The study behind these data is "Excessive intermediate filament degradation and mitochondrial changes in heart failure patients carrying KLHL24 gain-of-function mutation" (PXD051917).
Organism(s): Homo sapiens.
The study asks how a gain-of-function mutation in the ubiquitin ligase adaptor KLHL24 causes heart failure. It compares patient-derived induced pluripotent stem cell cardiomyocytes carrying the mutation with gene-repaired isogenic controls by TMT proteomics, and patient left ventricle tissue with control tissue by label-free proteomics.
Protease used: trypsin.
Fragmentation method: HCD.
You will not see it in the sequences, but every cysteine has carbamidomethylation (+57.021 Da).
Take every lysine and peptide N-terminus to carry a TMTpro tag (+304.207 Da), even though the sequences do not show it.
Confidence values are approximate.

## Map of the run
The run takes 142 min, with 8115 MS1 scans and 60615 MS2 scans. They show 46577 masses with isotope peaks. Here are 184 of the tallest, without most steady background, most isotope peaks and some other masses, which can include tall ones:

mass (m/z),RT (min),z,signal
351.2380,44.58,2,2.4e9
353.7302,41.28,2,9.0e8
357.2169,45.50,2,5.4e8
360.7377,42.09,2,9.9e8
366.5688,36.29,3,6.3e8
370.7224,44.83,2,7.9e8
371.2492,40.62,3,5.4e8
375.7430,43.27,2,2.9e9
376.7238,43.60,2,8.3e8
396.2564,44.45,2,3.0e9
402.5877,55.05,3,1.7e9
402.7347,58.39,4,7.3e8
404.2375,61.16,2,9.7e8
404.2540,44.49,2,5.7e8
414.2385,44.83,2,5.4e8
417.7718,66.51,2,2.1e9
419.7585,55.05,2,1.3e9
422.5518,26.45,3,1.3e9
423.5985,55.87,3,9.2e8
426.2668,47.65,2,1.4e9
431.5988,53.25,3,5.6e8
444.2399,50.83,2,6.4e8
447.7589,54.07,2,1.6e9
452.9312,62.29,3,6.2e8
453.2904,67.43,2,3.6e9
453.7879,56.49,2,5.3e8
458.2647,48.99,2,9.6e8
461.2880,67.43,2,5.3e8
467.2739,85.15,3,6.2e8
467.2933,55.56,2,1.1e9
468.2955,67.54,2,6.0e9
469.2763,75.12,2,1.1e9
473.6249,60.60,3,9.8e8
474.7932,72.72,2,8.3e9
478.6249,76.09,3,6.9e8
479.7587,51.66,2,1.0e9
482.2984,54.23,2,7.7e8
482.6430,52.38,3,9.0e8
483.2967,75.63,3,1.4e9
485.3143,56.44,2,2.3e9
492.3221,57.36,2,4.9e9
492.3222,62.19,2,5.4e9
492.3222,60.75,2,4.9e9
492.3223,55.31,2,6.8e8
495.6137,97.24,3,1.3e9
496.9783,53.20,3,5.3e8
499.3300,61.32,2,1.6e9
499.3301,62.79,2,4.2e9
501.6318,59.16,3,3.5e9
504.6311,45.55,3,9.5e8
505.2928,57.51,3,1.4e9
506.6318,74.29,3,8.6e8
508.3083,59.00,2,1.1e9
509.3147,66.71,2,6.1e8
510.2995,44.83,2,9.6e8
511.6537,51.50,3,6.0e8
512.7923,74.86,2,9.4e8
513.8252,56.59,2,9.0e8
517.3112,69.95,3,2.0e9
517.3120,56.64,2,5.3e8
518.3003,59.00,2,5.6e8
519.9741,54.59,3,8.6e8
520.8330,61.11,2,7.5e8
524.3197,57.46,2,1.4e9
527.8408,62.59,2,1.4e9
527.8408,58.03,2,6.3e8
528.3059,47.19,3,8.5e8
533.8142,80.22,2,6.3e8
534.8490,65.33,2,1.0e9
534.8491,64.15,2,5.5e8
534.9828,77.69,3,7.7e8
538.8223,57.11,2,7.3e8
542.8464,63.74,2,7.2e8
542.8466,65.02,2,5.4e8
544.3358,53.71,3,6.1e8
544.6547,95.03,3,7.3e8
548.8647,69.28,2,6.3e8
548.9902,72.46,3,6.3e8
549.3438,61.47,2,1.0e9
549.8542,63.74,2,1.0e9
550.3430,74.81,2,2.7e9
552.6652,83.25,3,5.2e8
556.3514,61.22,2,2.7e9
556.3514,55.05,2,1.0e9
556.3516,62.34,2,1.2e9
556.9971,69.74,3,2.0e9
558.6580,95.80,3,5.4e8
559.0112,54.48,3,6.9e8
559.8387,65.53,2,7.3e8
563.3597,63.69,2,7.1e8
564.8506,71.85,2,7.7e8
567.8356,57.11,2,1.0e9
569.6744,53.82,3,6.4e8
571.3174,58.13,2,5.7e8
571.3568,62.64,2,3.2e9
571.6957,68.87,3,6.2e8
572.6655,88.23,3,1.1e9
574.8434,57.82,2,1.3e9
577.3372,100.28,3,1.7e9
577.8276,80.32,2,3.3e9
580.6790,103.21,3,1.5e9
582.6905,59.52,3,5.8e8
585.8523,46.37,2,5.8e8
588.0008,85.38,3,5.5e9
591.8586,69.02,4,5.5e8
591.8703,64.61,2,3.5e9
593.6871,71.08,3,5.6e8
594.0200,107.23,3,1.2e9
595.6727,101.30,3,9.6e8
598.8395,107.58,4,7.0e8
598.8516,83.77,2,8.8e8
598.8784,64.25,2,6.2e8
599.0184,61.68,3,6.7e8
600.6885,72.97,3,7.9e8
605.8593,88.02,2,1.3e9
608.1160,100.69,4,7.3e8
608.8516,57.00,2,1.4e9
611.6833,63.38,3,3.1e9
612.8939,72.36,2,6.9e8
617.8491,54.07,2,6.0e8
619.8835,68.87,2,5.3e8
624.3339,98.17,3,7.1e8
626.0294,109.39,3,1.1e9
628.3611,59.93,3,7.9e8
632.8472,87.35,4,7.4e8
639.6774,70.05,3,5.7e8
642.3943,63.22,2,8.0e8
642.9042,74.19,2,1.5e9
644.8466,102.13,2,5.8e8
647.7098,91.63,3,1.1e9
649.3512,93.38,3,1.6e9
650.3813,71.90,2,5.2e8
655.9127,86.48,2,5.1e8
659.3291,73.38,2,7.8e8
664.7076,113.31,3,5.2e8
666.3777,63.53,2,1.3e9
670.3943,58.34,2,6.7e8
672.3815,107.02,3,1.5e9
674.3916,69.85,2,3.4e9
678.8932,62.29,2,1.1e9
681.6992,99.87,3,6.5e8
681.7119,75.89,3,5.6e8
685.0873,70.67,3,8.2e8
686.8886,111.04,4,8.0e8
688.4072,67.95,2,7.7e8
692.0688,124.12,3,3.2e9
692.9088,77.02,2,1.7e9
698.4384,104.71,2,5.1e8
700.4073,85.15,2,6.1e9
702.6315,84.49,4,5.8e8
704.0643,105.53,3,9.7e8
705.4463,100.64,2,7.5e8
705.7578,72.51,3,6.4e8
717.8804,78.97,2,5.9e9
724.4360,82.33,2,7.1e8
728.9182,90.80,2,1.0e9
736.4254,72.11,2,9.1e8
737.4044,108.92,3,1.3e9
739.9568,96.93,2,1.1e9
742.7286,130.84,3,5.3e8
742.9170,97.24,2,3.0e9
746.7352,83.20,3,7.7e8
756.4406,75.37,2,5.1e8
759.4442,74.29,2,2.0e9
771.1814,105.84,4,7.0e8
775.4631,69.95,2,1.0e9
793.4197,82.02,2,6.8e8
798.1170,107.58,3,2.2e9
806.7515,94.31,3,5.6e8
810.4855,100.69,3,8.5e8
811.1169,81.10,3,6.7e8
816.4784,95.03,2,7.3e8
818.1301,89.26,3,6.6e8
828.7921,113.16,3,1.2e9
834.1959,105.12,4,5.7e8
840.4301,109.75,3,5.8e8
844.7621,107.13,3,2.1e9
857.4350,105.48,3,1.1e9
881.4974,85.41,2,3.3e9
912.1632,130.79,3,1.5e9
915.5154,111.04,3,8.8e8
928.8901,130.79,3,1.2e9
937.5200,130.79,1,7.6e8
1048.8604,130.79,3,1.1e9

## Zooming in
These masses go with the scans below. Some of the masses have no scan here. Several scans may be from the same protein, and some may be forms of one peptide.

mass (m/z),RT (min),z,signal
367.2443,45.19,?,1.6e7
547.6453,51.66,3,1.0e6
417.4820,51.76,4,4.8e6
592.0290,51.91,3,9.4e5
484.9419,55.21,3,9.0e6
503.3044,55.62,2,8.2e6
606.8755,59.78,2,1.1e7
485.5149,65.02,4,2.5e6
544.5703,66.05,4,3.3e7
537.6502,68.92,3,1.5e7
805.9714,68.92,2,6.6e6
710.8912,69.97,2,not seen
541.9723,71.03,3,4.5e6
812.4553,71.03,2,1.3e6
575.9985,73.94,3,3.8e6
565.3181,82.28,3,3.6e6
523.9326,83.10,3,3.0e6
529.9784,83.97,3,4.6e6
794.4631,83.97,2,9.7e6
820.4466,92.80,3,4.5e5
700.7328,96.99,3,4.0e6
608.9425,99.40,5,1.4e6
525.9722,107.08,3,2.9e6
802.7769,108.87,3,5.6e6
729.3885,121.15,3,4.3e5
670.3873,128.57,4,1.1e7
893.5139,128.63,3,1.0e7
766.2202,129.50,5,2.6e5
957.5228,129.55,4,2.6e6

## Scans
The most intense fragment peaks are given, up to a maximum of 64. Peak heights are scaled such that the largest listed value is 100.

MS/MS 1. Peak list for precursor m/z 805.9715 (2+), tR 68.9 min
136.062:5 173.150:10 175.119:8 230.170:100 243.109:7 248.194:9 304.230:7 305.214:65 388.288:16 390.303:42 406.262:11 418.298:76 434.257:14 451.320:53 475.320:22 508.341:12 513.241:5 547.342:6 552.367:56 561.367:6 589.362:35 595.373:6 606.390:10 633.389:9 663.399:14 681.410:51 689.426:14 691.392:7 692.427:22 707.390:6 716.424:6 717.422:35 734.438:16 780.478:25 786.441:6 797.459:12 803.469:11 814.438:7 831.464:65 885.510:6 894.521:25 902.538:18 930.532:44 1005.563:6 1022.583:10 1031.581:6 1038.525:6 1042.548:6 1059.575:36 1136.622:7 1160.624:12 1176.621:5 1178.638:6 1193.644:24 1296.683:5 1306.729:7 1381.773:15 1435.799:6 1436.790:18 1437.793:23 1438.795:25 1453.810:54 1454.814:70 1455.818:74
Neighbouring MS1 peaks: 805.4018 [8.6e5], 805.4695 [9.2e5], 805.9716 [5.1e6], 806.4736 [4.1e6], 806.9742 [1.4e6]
Fragment assignments: internal-NQ 243.109; tag ion 305.214; a1 390.303; b1 418.298; y1 451.320; b2 475.320; y2 552.367; a3 561.367; b3 589.362; y3-H2O 663.399; y3 681.410; a4 689.426; b4 717.422; y4 780.478; prec-NH3++ 797.459; a5 803.469; b5-NH3 814.438; b5 831.464; y5 894.521; a6 902.538; b6 930.532; y6-NH3 1005.563; y6 1022.583; a7 1031.581; b7-NH3 1042.548; b7 1059.575; y7 1136.622; b8 1160.624; y8-NH3 1176.621; y8 1193.644
Match: LGNQNVETK - confident, 99%
Source protein: m-AAA protease-interacting protein 1, mitochondrial (MAIP1, Q8WWC4)

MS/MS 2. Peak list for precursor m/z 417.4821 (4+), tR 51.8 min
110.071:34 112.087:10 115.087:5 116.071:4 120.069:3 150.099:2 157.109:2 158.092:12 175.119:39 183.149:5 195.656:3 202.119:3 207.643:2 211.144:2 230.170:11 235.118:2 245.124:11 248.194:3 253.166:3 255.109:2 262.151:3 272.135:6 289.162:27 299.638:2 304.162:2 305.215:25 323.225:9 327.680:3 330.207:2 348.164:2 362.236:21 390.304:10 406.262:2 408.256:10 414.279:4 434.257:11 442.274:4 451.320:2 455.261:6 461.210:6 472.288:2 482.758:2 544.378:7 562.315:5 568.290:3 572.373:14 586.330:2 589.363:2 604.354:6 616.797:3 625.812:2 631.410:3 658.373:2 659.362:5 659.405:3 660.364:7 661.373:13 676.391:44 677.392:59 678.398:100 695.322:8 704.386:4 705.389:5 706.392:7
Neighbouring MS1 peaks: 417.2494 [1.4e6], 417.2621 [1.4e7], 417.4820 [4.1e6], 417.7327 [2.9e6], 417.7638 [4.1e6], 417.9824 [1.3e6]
Fragment assignments: imm H 110.071; imm R-NH3 112.087; y1-H2O 157.109; y1-NH3 158.092; y1 175.119; y2-NH3 272.135; y2 289.162; y5++ 299.638; tag ion 305.215; y6++ 348.164; a1 390.304; y4 461.210; y8++ 482.758; y10++ 568.290; b3 589.363; y11-NH3++ 616.797; y6 695.322
Match: LNGNLRPHGDNR - confident, 99%
Source protein: Transcriptional repressor p66-beta (GATAD2B, Q8WXI9)

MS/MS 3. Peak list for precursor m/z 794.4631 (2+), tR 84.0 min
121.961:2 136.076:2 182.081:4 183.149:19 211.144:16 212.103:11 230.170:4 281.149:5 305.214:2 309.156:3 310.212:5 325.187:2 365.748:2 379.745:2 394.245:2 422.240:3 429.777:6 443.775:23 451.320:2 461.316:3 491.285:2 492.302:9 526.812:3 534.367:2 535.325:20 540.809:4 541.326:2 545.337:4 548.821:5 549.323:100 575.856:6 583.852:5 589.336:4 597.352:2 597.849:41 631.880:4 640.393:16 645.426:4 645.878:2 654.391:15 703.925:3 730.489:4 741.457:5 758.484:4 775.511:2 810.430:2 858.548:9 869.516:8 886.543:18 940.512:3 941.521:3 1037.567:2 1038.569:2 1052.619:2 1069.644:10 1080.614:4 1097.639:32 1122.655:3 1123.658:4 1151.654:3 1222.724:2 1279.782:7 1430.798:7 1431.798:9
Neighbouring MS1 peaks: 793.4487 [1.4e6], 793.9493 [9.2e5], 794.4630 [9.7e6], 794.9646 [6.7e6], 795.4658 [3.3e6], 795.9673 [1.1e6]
Fragment assignments: imm Y 136.076; y1 182.081; internal-PI-CO 183.149; internal-PI 211.144; internal-PN 212.103; y2 281.149; tag ion 305.214; internal-PNP 309.156; internal-PIV 310.212; internal-PVQ 325.187; internal-PVQP 422.240; b5++ 443.775; b1 461.316; y4 491.285; b6++ 492.302; a2 534.367; b7-NH3++ 540.809; b2-NH3 545.337; b7++ 549.323; b8-NH3++ 589.336; b8++ 597.849; b9-NH3++ 645.878; b9++ 654.391; b10++ 703.925; a4 730.489; b4-NH3 741.457; b4 758.484; a5 858.548; b5-NH3 869.516; b5 886.543; a7 1069.644; b7-NH3 1080.614; b7 1097.639
Match: RTPVQPNPIVY - confident, 99%
Source protein: NADH dehydrogenase [ubiquinone] 1 beta subcomplex subunit 10 (NDUFB10, O96000)

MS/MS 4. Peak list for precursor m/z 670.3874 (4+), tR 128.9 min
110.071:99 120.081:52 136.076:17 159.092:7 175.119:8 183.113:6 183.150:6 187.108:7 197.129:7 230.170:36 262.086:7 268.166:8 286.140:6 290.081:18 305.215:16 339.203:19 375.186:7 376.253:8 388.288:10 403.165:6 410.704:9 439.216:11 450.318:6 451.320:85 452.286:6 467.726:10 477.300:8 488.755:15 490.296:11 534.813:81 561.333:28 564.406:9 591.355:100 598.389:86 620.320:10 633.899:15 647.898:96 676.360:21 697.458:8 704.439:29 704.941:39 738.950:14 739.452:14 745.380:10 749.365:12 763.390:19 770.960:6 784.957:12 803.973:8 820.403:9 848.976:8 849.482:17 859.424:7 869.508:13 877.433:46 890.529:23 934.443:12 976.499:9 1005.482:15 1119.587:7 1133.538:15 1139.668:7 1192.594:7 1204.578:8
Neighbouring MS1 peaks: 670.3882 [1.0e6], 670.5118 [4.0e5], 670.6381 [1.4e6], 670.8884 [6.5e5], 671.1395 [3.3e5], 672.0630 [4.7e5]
Fragment assignments: imm F 120.081; internal-CE-CO 262.086; internal-IGD 286.140; internal-CE 290.081; tag ion 305.215; internal-ICE 403.165; y1 451.320; b3++ 477.300; b4++ 534.813; b5++ 591.355; y2 598.389; b6++ 647.898; y3 697.458; b7++ 704.439; b7++ iso1 704.941; b9++ 848.976; y5 869.508
Match: TKDDIIICEIGDVFK - confident, 99%
Source protein: Sorting and assembly machinery component 50 homolog (SAMM50, Q9Y512)

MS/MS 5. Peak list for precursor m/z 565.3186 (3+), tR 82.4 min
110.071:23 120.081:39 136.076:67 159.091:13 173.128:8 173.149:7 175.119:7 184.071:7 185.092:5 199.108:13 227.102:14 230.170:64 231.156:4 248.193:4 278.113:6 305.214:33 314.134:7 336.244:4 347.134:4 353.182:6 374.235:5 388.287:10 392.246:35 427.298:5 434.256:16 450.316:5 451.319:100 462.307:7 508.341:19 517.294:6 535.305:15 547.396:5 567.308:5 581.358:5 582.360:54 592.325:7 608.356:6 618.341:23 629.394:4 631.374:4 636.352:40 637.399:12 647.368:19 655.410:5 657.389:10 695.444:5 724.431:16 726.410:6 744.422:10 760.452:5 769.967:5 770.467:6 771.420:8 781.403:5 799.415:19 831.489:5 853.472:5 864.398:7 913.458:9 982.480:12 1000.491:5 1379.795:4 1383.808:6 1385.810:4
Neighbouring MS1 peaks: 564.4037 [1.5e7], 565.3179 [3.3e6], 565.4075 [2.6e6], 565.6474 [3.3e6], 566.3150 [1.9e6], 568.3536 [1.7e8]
Fragment assignments: imm W 159.091; tag ion 305.214; internal-SPE 314.134; internal-PPAS 353.182; b1 392.246; y1 451.319; a4 629.394; y2 637.399; b4 657.389; y3 724.431; b5-H2O 726.410; b5 744.422; y4 853.472
Match: SPPASPESWK - confident, 99%
Source protein: Chromosome alignment-maintaining phosphoprotein 1 (CHAMP1, Q96JM3)

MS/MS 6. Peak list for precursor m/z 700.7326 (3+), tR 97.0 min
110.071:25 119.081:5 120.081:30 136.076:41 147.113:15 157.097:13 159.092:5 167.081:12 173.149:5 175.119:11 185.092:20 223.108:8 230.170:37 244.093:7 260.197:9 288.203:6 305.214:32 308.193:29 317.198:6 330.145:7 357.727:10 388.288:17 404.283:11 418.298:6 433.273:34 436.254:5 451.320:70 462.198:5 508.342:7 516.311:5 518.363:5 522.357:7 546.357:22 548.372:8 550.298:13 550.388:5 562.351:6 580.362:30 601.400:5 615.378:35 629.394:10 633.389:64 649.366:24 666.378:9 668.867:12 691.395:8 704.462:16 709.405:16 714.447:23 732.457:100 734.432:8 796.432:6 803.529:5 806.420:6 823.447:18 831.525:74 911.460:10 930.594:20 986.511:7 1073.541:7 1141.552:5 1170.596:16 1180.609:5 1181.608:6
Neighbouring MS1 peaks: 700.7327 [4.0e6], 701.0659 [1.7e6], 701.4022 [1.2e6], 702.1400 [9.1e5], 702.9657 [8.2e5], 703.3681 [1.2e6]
Fragment assignments: imm Y 136.076; internal-PS-CO 157.097; internal-PS-H2O 167.081; internal-PS 185.092; internal-NE 244.093; tag ion 305.214; b1 433.273; y1 451.320; internal-PSYN 462.198; a2 518.363; b2 546.357; y2-H2O 562.351; y2 580.362; b3-H2O 615.378; b3 633.389; y3-H2O 691.395; a4 704.462; y3 709.405; b4-H2O 714.447; b4 732.457; a5 803.529; y4-NH3 806.420; y4 823.447; b5 831.525; b6 930.594; y5 986.511; y6 1073.541; y7 1170.596
Match: QLSVVVPSYNEEK - confident, 99%
Source protein: Dolichyl-phosphate beta-glucosyltransferase (ALG5, Q9Y673)

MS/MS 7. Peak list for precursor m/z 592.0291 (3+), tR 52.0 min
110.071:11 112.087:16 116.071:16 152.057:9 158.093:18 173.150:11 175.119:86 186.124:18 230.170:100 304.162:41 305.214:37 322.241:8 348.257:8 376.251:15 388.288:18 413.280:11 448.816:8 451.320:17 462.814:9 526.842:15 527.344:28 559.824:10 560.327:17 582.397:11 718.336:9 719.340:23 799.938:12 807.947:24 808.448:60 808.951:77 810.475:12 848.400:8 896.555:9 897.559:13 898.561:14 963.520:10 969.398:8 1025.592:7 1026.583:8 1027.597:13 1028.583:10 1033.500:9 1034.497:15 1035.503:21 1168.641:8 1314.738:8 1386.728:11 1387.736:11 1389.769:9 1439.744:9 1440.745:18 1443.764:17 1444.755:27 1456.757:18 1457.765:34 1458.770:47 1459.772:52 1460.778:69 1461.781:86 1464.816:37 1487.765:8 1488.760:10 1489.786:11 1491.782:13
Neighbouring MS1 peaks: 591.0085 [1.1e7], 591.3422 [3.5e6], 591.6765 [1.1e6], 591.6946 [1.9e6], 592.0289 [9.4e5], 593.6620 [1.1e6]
Fragment assignments: no ion series assigned
Match: not identified

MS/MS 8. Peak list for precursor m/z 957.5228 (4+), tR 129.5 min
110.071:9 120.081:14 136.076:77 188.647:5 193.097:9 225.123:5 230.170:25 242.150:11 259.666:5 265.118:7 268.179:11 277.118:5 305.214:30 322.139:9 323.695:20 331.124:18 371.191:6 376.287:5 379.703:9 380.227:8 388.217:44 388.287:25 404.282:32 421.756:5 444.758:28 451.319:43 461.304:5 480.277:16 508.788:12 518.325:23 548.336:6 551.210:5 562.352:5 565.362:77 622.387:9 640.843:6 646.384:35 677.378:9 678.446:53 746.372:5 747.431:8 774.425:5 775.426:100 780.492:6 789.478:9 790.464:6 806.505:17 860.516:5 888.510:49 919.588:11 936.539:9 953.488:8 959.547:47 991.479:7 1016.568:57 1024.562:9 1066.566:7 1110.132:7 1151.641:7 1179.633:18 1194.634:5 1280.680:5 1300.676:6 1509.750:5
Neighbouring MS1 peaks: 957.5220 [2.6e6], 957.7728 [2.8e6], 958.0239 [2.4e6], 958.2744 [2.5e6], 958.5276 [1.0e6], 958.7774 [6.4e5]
Fragment assignments: imm F 120.081; imm Y 136.076; internal-LQ 242.150; internal-YT 265.118; internal-FE 277.118; tag ion 305.214; internal-GYT 322.139; internal-TGGD 331.124; internal-QEL 371.191; a1 376.287; b1 404.282; y1 451.319; b2 518.325; y2-NH3 548.336; internal-KE 562.352; y2 565.362; b3 646.384; internal-KED 677.378; y3 678.446; a4 747.431; b4 775.426; internal-SFIK 780.492; y4-NH3 789.478; internal-IKED 790.464; y4 806.505; a5 860.516; b5 888.510; y5 919.588; y10++ 936.539; b6 959.547; b7 1016.568; y13++ 1110.132; a8 1151.641; b8 1179.633; b9 1280.680; b12 1509.750
Match: VNQELAGYTGGDVSFIKEDFELQLNK - confident, 99%
Source protein: Sorting and assembly machinery component 50 homolog (SAMM50, Q9Y512)

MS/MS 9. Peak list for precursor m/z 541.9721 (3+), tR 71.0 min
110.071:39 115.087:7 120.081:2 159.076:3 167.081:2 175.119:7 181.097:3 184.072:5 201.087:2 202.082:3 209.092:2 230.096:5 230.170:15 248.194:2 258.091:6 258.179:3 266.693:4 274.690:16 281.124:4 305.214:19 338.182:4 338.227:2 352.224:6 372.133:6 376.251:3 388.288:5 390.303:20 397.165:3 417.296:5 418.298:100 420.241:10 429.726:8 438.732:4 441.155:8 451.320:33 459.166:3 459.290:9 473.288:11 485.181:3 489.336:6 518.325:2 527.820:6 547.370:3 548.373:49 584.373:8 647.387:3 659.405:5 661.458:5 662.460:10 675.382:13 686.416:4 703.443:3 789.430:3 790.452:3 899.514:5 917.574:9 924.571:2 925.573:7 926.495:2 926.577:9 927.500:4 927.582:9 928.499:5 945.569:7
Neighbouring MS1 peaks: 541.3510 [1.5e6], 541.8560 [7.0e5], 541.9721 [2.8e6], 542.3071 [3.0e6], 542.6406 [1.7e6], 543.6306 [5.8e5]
Fragment assignments: internal-SA 159.076; internal-NS-H2O 184.072; internal-AE 201.087; internal-NS 202.082; internal-PC-CO 230.096; internal-PC 258.091; y2++ 274.690; tag ion 305.214; internal-PCN 372.133; a1 390.303; b1 418.298; y1 451.320; internal-PCNS 459.166; y2 548.373; a3 647.387; y3-H2O 659.405; b3 675.382; b4 789.430
Match: IPCNSAEPK - confident, 99%
Source protein: Chromosome alignment-maintaining phosphoprotein 1 (CHAMP1, Q96JM3)

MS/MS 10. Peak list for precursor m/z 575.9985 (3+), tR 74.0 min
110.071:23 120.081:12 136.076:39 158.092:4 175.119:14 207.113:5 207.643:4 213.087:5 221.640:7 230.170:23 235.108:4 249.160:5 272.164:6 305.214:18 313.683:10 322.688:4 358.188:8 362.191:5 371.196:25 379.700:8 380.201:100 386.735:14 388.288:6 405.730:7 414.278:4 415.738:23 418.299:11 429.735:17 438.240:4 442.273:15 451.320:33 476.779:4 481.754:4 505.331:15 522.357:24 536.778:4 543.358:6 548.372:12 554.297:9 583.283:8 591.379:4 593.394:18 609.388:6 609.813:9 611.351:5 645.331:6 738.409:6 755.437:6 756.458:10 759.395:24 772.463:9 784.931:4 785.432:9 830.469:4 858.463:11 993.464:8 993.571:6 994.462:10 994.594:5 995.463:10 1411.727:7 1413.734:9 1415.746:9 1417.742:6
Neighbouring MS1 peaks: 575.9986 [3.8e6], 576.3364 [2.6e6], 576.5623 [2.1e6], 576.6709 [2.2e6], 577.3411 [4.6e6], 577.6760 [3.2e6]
Fragment assignments: tag ion 305.214; y3-NH3++ 362.191; b4++ 386.735; y1 451.320; b2-NH3 543.358; y2 611.351; b4-NH3 755.437; b4 772.463
Match: RVPDITECK - probable, 90%
Source protein: NADH dehydrogenase [ubiquinone] 1 beta subcomplex subunit 10 (NDUFB10, O96000)

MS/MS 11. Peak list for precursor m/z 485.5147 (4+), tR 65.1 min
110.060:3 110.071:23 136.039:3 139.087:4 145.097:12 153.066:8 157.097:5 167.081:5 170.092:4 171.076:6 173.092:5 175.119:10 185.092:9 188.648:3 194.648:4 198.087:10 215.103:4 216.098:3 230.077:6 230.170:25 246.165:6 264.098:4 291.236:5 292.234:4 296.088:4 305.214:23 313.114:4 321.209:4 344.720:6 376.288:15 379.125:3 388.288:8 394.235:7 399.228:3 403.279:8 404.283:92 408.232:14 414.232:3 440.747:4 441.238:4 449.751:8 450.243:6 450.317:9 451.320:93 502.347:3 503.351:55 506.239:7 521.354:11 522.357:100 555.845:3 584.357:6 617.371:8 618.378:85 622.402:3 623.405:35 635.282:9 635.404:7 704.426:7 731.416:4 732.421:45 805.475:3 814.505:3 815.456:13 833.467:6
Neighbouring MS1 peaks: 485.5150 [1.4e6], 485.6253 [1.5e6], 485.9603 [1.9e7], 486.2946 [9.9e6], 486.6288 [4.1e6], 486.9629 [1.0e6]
Fragment assignments: imm H 110.071; y1 175.119; tag ion 305.214; y4 506.239; b4++ 555.845; b5++ 584.357; y5 635.282
Match: LKMEGHEAMER - probable, 90%
Source protein: Transcriptional repressor p66-beta (GATAD2B, Q8WXI9)
Probable second peptide in the scan: VVDNTTAK, charge 3, m/z 485.96; its peaks: y1 451.320; b2 503.351; y2 522.357; b3 618.378; y3 623.405; b4 732.421; b5 833.467

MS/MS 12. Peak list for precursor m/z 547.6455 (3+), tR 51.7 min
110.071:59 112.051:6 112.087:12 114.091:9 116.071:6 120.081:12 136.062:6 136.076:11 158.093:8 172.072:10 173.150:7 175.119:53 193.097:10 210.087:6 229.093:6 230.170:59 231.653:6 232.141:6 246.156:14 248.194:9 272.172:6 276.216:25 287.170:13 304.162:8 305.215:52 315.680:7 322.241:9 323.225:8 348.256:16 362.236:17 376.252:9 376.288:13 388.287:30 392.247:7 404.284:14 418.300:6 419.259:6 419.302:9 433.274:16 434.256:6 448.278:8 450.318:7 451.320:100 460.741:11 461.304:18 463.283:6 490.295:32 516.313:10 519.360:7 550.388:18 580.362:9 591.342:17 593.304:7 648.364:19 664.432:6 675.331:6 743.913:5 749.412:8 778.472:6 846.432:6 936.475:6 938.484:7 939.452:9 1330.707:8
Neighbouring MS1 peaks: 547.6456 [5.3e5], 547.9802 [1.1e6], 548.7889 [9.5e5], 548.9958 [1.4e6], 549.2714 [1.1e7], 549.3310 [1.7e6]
Fragment assignments: internal-NGG 229.093; tag ion 305.215; b1 362.236; y1 451.320; b2 490.295; y2 550.388; b3 591.342; b4 648.364; y3 664.432; b5 749.412; y5 778.472; b6-NH3 846.432
Match: GQTGTNGGNVK - confident, 99%
Source protein: Glucocorticoid receptor (NR3C1, P04150)

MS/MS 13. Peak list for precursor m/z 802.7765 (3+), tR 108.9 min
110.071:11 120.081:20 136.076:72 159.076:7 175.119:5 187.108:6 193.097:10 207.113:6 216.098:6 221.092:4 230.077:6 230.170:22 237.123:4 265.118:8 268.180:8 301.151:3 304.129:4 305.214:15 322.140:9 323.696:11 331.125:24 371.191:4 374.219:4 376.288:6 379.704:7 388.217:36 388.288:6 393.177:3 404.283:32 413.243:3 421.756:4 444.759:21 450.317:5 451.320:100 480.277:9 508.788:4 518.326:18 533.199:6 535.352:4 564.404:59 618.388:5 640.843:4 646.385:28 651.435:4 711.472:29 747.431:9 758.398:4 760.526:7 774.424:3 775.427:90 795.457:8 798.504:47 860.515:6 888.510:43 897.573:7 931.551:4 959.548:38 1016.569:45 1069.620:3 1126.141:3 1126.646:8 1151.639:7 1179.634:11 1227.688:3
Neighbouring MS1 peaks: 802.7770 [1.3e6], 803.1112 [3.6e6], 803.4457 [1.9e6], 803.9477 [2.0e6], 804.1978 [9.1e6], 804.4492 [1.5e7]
Against scan 8, this peptide measures about 1420.75 Da lighter. Recurring here: that scan's b2, b3, b4, b5, b6, b7, b8 and y1.
Fragment assignments: imm F 120.081; imm Y 136.076; internal-TG 159.076; internal-VS 187.108; internal-GY-CO 193.097; internal-TGG 216.098; internal-GY 221.092; internal-GGD 230.077; internal-YT-CO 237.123; internal-YT 265.118; internal-GYT-H2O 304.129; tag ion 305.214; internal-GYT 322.140; internal-TGGD 331.125; internal-QEL 371.191; a1 376.288; internal-AGYT 393.177; b1 404.283; y1 451.320; b2 518.326; y2 564.404; a3 618.388; b3 646.385; y3 711.472; a4 747.431; b4-NH3 758.398; b4 775.427; y4 798.504; a5 860.515; b5 888.510; y5 897.573; a6 931.551; b6 959.548; b7 1016.569; y7 1069.620; y8 1126.646; a8 1151.639; b8 1179.634; y9 1227.688
Match: VNQELAGYTGGDVSFIK - confident, 99%
Source protein: Sorting and assembly machinery component 50 homolog (SAMM50, Q9Y512)

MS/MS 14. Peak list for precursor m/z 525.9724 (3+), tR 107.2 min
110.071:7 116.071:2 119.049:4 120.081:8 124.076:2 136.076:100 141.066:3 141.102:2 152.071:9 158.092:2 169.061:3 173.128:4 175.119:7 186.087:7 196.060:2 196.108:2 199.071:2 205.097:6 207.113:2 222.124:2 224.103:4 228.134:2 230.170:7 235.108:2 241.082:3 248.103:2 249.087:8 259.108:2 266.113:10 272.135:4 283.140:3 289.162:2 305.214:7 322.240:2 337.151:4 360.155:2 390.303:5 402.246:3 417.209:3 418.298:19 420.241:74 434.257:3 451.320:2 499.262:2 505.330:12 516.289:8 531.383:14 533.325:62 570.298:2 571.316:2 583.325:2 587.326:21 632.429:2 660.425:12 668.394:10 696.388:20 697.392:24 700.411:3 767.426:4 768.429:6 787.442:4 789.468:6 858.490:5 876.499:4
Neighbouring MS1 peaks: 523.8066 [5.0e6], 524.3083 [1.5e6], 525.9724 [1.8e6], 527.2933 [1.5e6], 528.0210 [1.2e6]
Fragment assignments: y1-NH3 158.092; y1 175.119; y2-NH3 272.135; y2 289.162; tag ion 305.214; a1 390.303; y3 402.246; b1 418.298; y4-NH3 499.262; y4 516.289; b2 531.383; y5-NH3 570.298; y5 587.326; a3 632.429; b3 660.425; y6 700.411; y7 787.442; b4 789.468; b5-H2O 858.490; b5 876.499
Match: LLEESIANLNR - confident, 99%
Source protein: Glucocorticoid receptor (NR3C1, P04150)

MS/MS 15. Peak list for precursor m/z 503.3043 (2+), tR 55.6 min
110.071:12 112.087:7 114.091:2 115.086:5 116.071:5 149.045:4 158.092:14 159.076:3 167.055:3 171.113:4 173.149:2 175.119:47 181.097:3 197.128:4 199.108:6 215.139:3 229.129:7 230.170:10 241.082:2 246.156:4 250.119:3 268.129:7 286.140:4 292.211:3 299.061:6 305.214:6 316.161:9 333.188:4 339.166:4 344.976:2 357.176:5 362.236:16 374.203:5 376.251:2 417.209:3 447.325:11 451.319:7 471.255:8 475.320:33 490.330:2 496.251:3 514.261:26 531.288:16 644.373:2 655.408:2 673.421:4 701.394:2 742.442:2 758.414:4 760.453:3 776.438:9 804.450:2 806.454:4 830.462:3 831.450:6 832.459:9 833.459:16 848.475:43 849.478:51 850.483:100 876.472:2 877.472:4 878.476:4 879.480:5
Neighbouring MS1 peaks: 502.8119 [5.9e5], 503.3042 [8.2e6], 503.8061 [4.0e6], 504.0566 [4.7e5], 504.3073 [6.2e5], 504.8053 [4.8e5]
Fragment assignments: imm R-NH3 112.087; y1-NH3 158.092; y1 175.119; y2-NH3 229.129; y2 246.156; internal-PTS-H2O 268.129; internal-PTS 286.140; tag ion 305.214; y3-NH3 316.161; y3 333.188; internal-PTSA 357.176; b1 362.236; y4-NH3 417.209; a2 447.325; b2 475.320; y5-NH3 514.261; y5 531.288; y6 644.373; b4-H2O 655.408; b4 673.421; b5-H2O 742.442; b5 760.453
Match: GIPTSAR - confident, 98%
Source protein: Transcriptional repressor p66-beta (GATAD2B, Q8WXI9)

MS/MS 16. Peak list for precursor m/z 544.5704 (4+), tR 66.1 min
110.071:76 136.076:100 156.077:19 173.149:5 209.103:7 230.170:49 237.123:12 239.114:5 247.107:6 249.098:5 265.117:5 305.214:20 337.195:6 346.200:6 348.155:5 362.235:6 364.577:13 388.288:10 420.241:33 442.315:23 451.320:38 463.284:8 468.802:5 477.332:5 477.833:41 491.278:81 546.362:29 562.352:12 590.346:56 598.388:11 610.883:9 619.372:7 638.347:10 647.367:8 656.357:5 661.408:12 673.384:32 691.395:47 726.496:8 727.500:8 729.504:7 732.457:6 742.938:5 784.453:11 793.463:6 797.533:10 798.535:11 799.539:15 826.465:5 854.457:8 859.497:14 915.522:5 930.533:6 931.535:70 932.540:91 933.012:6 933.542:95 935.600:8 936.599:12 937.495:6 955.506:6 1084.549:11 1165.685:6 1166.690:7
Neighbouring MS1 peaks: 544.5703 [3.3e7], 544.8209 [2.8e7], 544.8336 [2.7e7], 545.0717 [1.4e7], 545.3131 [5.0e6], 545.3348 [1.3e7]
Fragment assignments: imm Y 136.076; tag ion 305.214; y2++ 442.315; y1 451.320; y3++ 477.833; y6++ 661.408; a5 826.465; b5 854.457
Match: FLDSSGYFAKK - possible, 40%
Source protein: Vitamin D 25-hydroxylase (CYP2R1, Q6VVX0), if the peptide is right

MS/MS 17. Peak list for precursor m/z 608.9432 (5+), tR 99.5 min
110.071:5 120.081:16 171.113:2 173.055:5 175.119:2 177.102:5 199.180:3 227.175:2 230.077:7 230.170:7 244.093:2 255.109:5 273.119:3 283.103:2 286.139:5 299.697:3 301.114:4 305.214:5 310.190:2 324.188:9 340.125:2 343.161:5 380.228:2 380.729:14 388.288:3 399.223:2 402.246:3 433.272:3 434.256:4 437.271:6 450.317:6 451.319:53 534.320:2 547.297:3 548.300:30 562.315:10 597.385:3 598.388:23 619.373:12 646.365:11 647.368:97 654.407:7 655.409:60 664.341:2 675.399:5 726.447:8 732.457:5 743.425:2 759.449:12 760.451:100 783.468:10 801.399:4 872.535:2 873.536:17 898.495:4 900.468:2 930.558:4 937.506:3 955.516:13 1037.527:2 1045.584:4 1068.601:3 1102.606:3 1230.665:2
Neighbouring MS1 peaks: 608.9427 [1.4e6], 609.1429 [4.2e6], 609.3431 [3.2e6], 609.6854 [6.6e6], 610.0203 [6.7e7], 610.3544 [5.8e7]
Fragment assignments: imm H 110.071; imm F 120.081; y1 175.119; tag ion 305.214; y4 402.246; b1 433.272; a2 534.320; b2 562.315; y6 664.341; b3 675.399; y7 801.399; y8 900.468; y9 1037.527
Match: QEILENKDVVVQHVHFDGLGR - probable, 90%
Source protein: Sorting and assembly machinery component 50 homolog (SAMM50, Q9Y512)

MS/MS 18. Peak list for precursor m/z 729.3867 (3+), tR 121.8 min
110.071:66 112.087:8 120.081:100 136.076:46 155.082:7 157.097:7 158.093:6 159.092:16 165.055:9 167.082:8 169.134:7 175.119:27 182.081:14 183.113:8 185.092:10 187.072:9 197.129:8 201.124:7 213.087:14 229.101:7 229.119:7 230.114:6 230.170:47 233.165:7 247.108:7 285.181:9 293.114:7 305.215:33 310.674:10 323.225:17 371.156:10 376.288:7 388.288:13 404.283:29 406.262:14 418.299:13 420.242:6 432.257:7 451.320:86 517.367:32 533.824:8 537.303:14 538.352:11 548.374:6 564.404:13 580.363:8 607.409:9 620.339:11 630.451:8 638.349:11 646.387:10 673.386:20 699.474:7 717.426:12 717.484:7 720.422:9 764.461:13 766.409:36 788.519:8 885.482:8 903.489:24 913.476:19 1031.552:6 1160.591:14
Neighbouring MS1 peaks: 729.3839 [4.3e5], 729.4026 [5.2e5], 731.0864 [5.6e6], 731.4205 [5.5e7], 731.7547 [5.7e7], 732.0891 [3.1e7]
Fragment assignments: imm R-NH3 112.087; imm F 120.081; y1-NH3 158.093; y1 175.119; tag ion 305.215; b1 406.262; y4 432.257; b2 537.303; b3-H2O 620.339; b3 638.349; y6 646.387; y7 717.426; b4 766.409; y9-H2O 885.482; y9 903.489; b5 913.476; y10 1031.552; y11 1160.591
Match: TMTQFLEQGEATLSVAR - confident, 99%
Source protein: Oxaloacetate tautomerase FAHD2A, mitochondrial (FAHD2A, Q96GK7) (or a close relative)

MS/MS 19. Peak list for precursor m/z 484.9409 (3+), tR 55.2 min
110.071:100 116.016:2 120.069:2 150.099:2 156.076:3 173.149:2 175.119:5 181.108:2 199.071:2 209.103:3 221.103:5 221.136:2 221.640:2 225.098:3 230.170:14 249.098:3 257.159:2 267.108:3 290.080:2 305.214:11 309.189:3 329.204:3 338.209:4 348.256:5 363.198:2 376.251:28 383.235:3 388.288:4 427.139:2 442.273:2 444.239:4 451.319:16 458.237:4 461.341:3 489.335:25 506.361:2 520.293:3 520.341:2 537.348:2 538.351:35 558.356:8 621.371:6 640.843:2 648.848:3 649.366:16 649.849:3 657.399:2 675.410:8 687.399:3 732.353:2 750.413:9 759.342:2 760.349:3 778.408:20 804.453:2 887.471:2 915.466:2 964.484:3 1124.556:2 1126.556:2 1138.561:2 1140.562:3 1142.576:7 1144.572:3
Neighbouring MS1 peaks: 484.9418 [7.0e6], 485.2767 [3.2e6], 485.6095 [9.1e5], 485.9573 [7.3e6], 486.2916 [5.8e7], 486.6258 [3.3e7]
Fragment assignments: imm H 110.071; internal-HS 225.098; internal-EH-H2O 249.098; internal-EH 267.108; internal-CE 290.080; tag ion 305.214; y3-H2O++ 329.204; y3++ 338.209; a1 348.256; b1 376.251; internal-CEH 427.139; y1 451.319; b5++ 458.237; a2 461.341; b2 489.335; y2-H2O 520.341; y2 538.351; a3 621.371; b3 649.366; y3-H2O 657.399; y3 675.410; a4 750.413; b4 778.408; y4 804.453; a5 887.471; b5 915.466; y5 964.484
Match: ALCEHSK - confident, 99%
Source protein: Atrial natriuretic peptide-converting enzyme (CORIN, Q9Y5Q5)

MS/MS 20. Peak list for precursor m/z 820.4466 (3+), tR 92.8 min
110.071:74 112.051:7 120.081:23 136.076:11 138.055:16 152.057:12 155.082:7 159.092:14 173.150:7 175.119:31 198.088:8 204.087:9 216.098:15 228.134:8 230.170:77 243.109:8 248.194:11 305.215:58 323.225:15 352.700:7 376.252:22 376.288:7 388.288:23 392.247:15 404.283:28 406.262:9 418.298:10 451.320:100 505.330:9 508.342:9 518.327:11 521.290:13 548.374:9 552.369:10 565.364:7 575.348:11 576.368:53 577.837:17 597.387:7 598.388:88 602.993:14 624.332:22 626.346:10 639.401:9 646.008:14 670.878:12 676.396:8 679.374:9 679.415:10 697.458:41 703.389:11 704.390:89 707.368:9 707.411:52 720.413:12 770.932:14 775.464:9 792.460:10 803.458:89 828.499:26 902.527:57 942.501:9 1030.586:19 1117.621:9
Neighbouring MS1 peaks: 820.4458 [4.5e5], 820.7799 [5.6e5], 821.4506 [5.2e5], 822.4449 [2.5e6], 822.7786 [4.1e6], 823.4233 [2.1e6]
Fragment assignments: imm F 120.081; internal-QS-H2O 198.088; internal-QS 216.098; internal-VQ 228.134; internal-NQ 243.109; tag ion 305.215; a1 376.288; b1 404.283; y1 451.320; b2 518.327; b3 575.348; y2 598.388; a4 676.396; y3 697.458; b4 704.390; a5 775.464; b5 803.458; y4 828.499; b6 902.527; b7 1030.586; b8 1117.621
Match: VNGEVVQSGNTNQMVFK - confident, 99%
Source protein: Oxaloacetate tautomerase FAHD2A, mitochondrial (FAHD2A, Q96GK7)

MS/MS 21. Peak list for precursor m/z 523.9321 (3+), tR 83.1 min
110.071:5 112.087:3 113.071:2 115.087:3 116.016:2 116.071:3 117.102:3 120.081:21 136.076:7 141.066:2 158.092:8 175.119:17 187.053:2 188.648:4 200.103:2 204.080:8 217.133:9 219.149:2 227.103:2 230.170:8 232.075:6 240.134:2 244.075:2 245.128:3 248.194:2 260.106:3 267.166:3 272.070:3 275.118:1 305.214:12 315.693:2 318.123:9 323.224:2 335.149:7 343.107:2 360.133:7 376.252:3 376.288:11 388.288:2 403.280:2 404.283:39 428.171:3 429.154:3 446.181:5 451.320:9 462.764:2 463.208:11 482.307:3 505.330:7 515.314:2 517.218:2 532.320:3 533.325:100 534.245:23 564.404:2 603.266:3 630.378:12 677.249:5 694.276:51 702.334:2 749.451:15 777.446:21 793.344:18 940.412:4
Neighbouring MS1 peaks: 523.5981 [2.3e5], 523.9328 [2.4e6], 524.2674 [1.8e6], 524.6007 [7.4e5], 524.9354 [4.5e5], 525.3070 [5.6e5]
Fragment assignments: imm R-NH3 112.087; imm F 120.081; y1-NH3 158.092; y1 175.119; internal-AQ 200.103; internal-CA-CO 204.080; internal-PF-CO 217.133; internal-EP 227.103; internal-CA 232.075; internal-PF 245.128; internal-VC 260.106; tag ion 305.214; y2-NH3 318.123; y2 335.149; internal-CAQ 360.133; a1 376.288; b1 404.283; y3-NH3 446.181; y3 463.208; a2 505.330; b2-H2O 515.314; y4-NH3 517.218; b2 533.325; y4 534.245; b3 630.378; y5-NH3 677.249; y5 694.276; a4 749.451; b4 777.446; y6 793.344; y7 940.412
Match: VEPFVCAQCR - confident, 99%
Source protein: Transcriptional repressor p66-beta (GATAD2B, Q8WXI9)

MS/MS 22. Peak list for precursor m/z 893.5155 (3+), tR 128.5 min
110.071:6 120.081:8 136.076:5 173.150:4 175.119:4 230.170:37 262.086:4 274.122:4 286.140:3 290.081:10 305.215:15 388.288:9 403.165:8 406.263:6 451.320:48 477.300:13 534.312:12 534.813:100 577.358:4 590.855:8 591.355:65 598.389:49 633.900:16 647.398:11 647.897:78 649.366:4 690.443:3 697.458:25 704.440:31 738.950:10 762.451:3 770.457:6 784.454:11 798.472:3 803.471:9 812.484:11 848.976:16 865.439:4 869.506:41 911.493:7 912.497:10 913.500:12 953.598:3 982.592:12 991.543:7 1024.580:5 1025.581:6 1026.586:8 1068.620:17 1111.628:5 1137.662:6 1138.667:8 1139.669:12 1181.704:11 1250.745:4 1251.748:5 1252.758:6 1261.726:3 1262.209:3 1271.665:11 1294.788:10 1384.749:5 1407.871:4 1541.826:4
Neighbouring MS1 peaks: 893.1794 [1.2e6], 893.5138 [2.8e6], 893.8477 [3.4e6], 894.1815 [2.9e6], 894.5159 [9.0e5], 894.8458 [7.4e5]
Same neutral mass as scan 4, in a different charge state and at about the same time. Recurring here: scan 4's b5++, b6++, b7++, b9++, y1, y2, y3 and y5.
Fragment assignments: imm F 120.081; internal-CE-CO 262.086; internal-IC 274.122; internal-IGD 286.140; internal-CE 290.081; tag ion 305.215; internal-ICE 403.165; b1 406.263; y1 451.320; b3++ 477.300; b4++ 534.813; b5++ 591.355; y2 598.389; b6++ 647.897; y3 697.458; b7++ 704.440; b8++ 784.454; y4 812.484; b9++ 848.976; y5 869.506; b3 953.598; y6 982.592; b12++ 991.543; b4 1068.620; y7 1111.628; b5 1181.704; y8 1271.665; b6 1294.788; y9 1384.749; b7 1407.871
Match: TKDDIIICEIGDVFK - confident, 99%
Source protein: Sorting and assembly machinery component 50 homolog (SAMM50, Q9Y512)

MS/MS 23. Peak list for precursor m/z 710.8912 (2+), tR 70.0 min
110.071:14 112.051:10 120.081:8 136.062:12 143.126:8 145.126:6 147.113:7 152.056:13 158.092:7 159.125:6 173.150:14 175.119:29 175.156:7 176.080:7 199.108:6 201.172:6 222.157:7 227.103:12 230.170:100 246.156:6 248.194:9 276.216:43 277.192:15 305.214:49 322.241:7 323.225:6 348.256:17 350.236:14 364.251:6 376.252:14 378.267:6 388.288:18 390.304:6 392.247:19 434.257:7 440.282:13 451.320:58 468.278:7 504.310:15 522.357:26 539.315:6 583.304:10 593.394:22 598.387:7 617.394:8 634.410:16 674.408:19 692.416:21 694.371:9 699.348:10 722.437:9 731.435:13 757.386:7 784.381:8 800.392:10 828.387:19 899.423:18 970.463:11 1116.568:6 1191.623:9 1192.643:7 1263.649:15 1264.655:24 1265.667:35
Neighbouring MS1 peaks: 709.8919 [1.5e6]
Fragment assignments: imm F 120.081; tag ion 305.214; a1 364.251; b1 392.247; y1 451.320; y2 522.357; b2 539.315; y3 593.394; b3 699.348; y4 722.437; a4 800.392; b4 828.387; b5 899.423; b6 970.463
Match: SFCEAAK - confident, 99%
Source protein: Atrial natriuretic peptide-converting enzyme (CORIN, Q9Y5Q5)

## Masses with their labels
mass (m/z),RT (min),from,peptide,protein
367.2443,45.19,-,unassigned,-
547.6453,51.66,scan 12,GQTGTNGGNVK,NR3C1
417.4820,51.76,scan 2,LNGNLRPHGDNR,GATAD2B
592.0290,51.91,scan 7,unassigned,-
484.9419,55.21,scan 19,ALCEHSK,CORIN
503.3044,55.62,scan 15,GIPTSAR,GATAD2B
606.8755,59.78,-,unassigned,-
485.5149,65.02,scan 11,LKMEGHEAMER,GATAD2B
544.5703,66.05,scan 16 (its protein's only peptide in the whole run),FLDSSGYFAKK (only a guess),"CYP2R1, if the peptide is right (rests on one peptide)"
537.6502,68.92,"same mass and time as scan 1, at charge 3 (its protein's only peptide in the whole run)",LGNQNVETK,MAIP1 (rests on one peptide)
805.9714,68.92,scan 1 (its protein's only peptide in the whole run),LGNQNVETK,MAIP1 (rests on one peptide)
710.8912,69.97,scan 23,SFCEAAK,CORIN
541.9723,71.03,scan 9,IPCNSAEPK,CHAMP1
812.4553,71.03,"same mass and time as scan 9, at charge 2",IPCNSAEPK,CHAMP1
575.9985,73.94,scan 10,RVPDITECK,NDUFB10
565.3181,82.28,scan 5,SPPASPESWK,CHAMP1
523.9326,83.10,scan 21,VEPFVCAQCR,GATAD2B
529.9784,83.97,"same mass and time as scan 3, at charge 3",RTPVQPNPIVY,NDUFB10
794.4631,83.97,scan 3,RTPVQPNPIVY,NDUFB10
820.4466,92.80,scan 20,VNGEVVQSGNTNQMVFK,FAHD2A
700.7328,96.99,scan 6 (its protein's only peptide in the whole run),QLSVVVPSYNEEK,ALG5 (rests on one peptide)
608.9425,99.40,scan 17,QEILENKDVVVQHVHFDGLGR,SAMM50
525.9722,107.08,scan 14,LLEESIANLNR,NR3C1
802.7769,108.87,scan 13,VNQELAGYTGGDVSFIK,SAMM50
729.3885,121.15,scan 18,TMTQFLEQGEATLSVAR,FAHD2A (or a close relative)
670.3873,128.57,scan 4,TKDDIIICEIGDVFK,SAMM50
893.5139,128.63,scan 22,TKDDIIICEIGDVFK,SAMM50
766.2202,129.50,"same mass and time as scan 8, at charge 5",VNQELAGYTGGDVSFIKEDFELQLNK,SAMM50
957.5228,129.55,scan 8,VNQELAGYTGGDVSFIKEDFELQLNK,SAMM50

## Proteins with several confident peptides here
- Scans 2, 11, 15 and 21: 4 peptides of Transcriptional repressor p66-beta (GATAD2B, Q8WXI9). These scans cover residues 32-42, 79-90, 415-424 and 521-527 of its 593 residues.
- Scans 3 and 10: 2 peptides of NADH dehydrogenase [ubiquinone] 1 beta subcomplex subunit 10 (NDUFB10, O96000). These scans cover residues 16-26 and 64-72 of its 172 residues.
- Scans 4, 8, 13, 17 and 22: 4 peptides of Sorting and assembly machinery component 50 homolog (SAMM50, Q9Y512). These scans cover residues 37-72 and 281-306 of its 469 residues.
- Scans 5 and 9: 2 peptides of Chromosome alignment-maintaining phosphoprotein 1 (CHAMP1, Q96JM3). These scans cover residues 117-125 and 382-391 of its 812 residues.
- Scans 12 and 14: 2 peptides of Glucocorticoid receptor (NR3C1, P04150). These scans cover residues 121-131 and 172-182 of its 777 residues.
- Scans 18 and 20: 2 peptides of Oxaloacetate tautomerase FAHD2A, mitochondrial (FAHD2A, Q96GK7). These scans cover residues 65-81 and 239-255 of its 314 residues. 1 of the peptides could also come from a close relative.
- Scans 19 and 23: 2 peptides of Atrial natriuretic peptide-converting enzyme (CORIN, Q9Y5Q5). These scans cover residues 214-220 and 531-537 of its 1042 residues.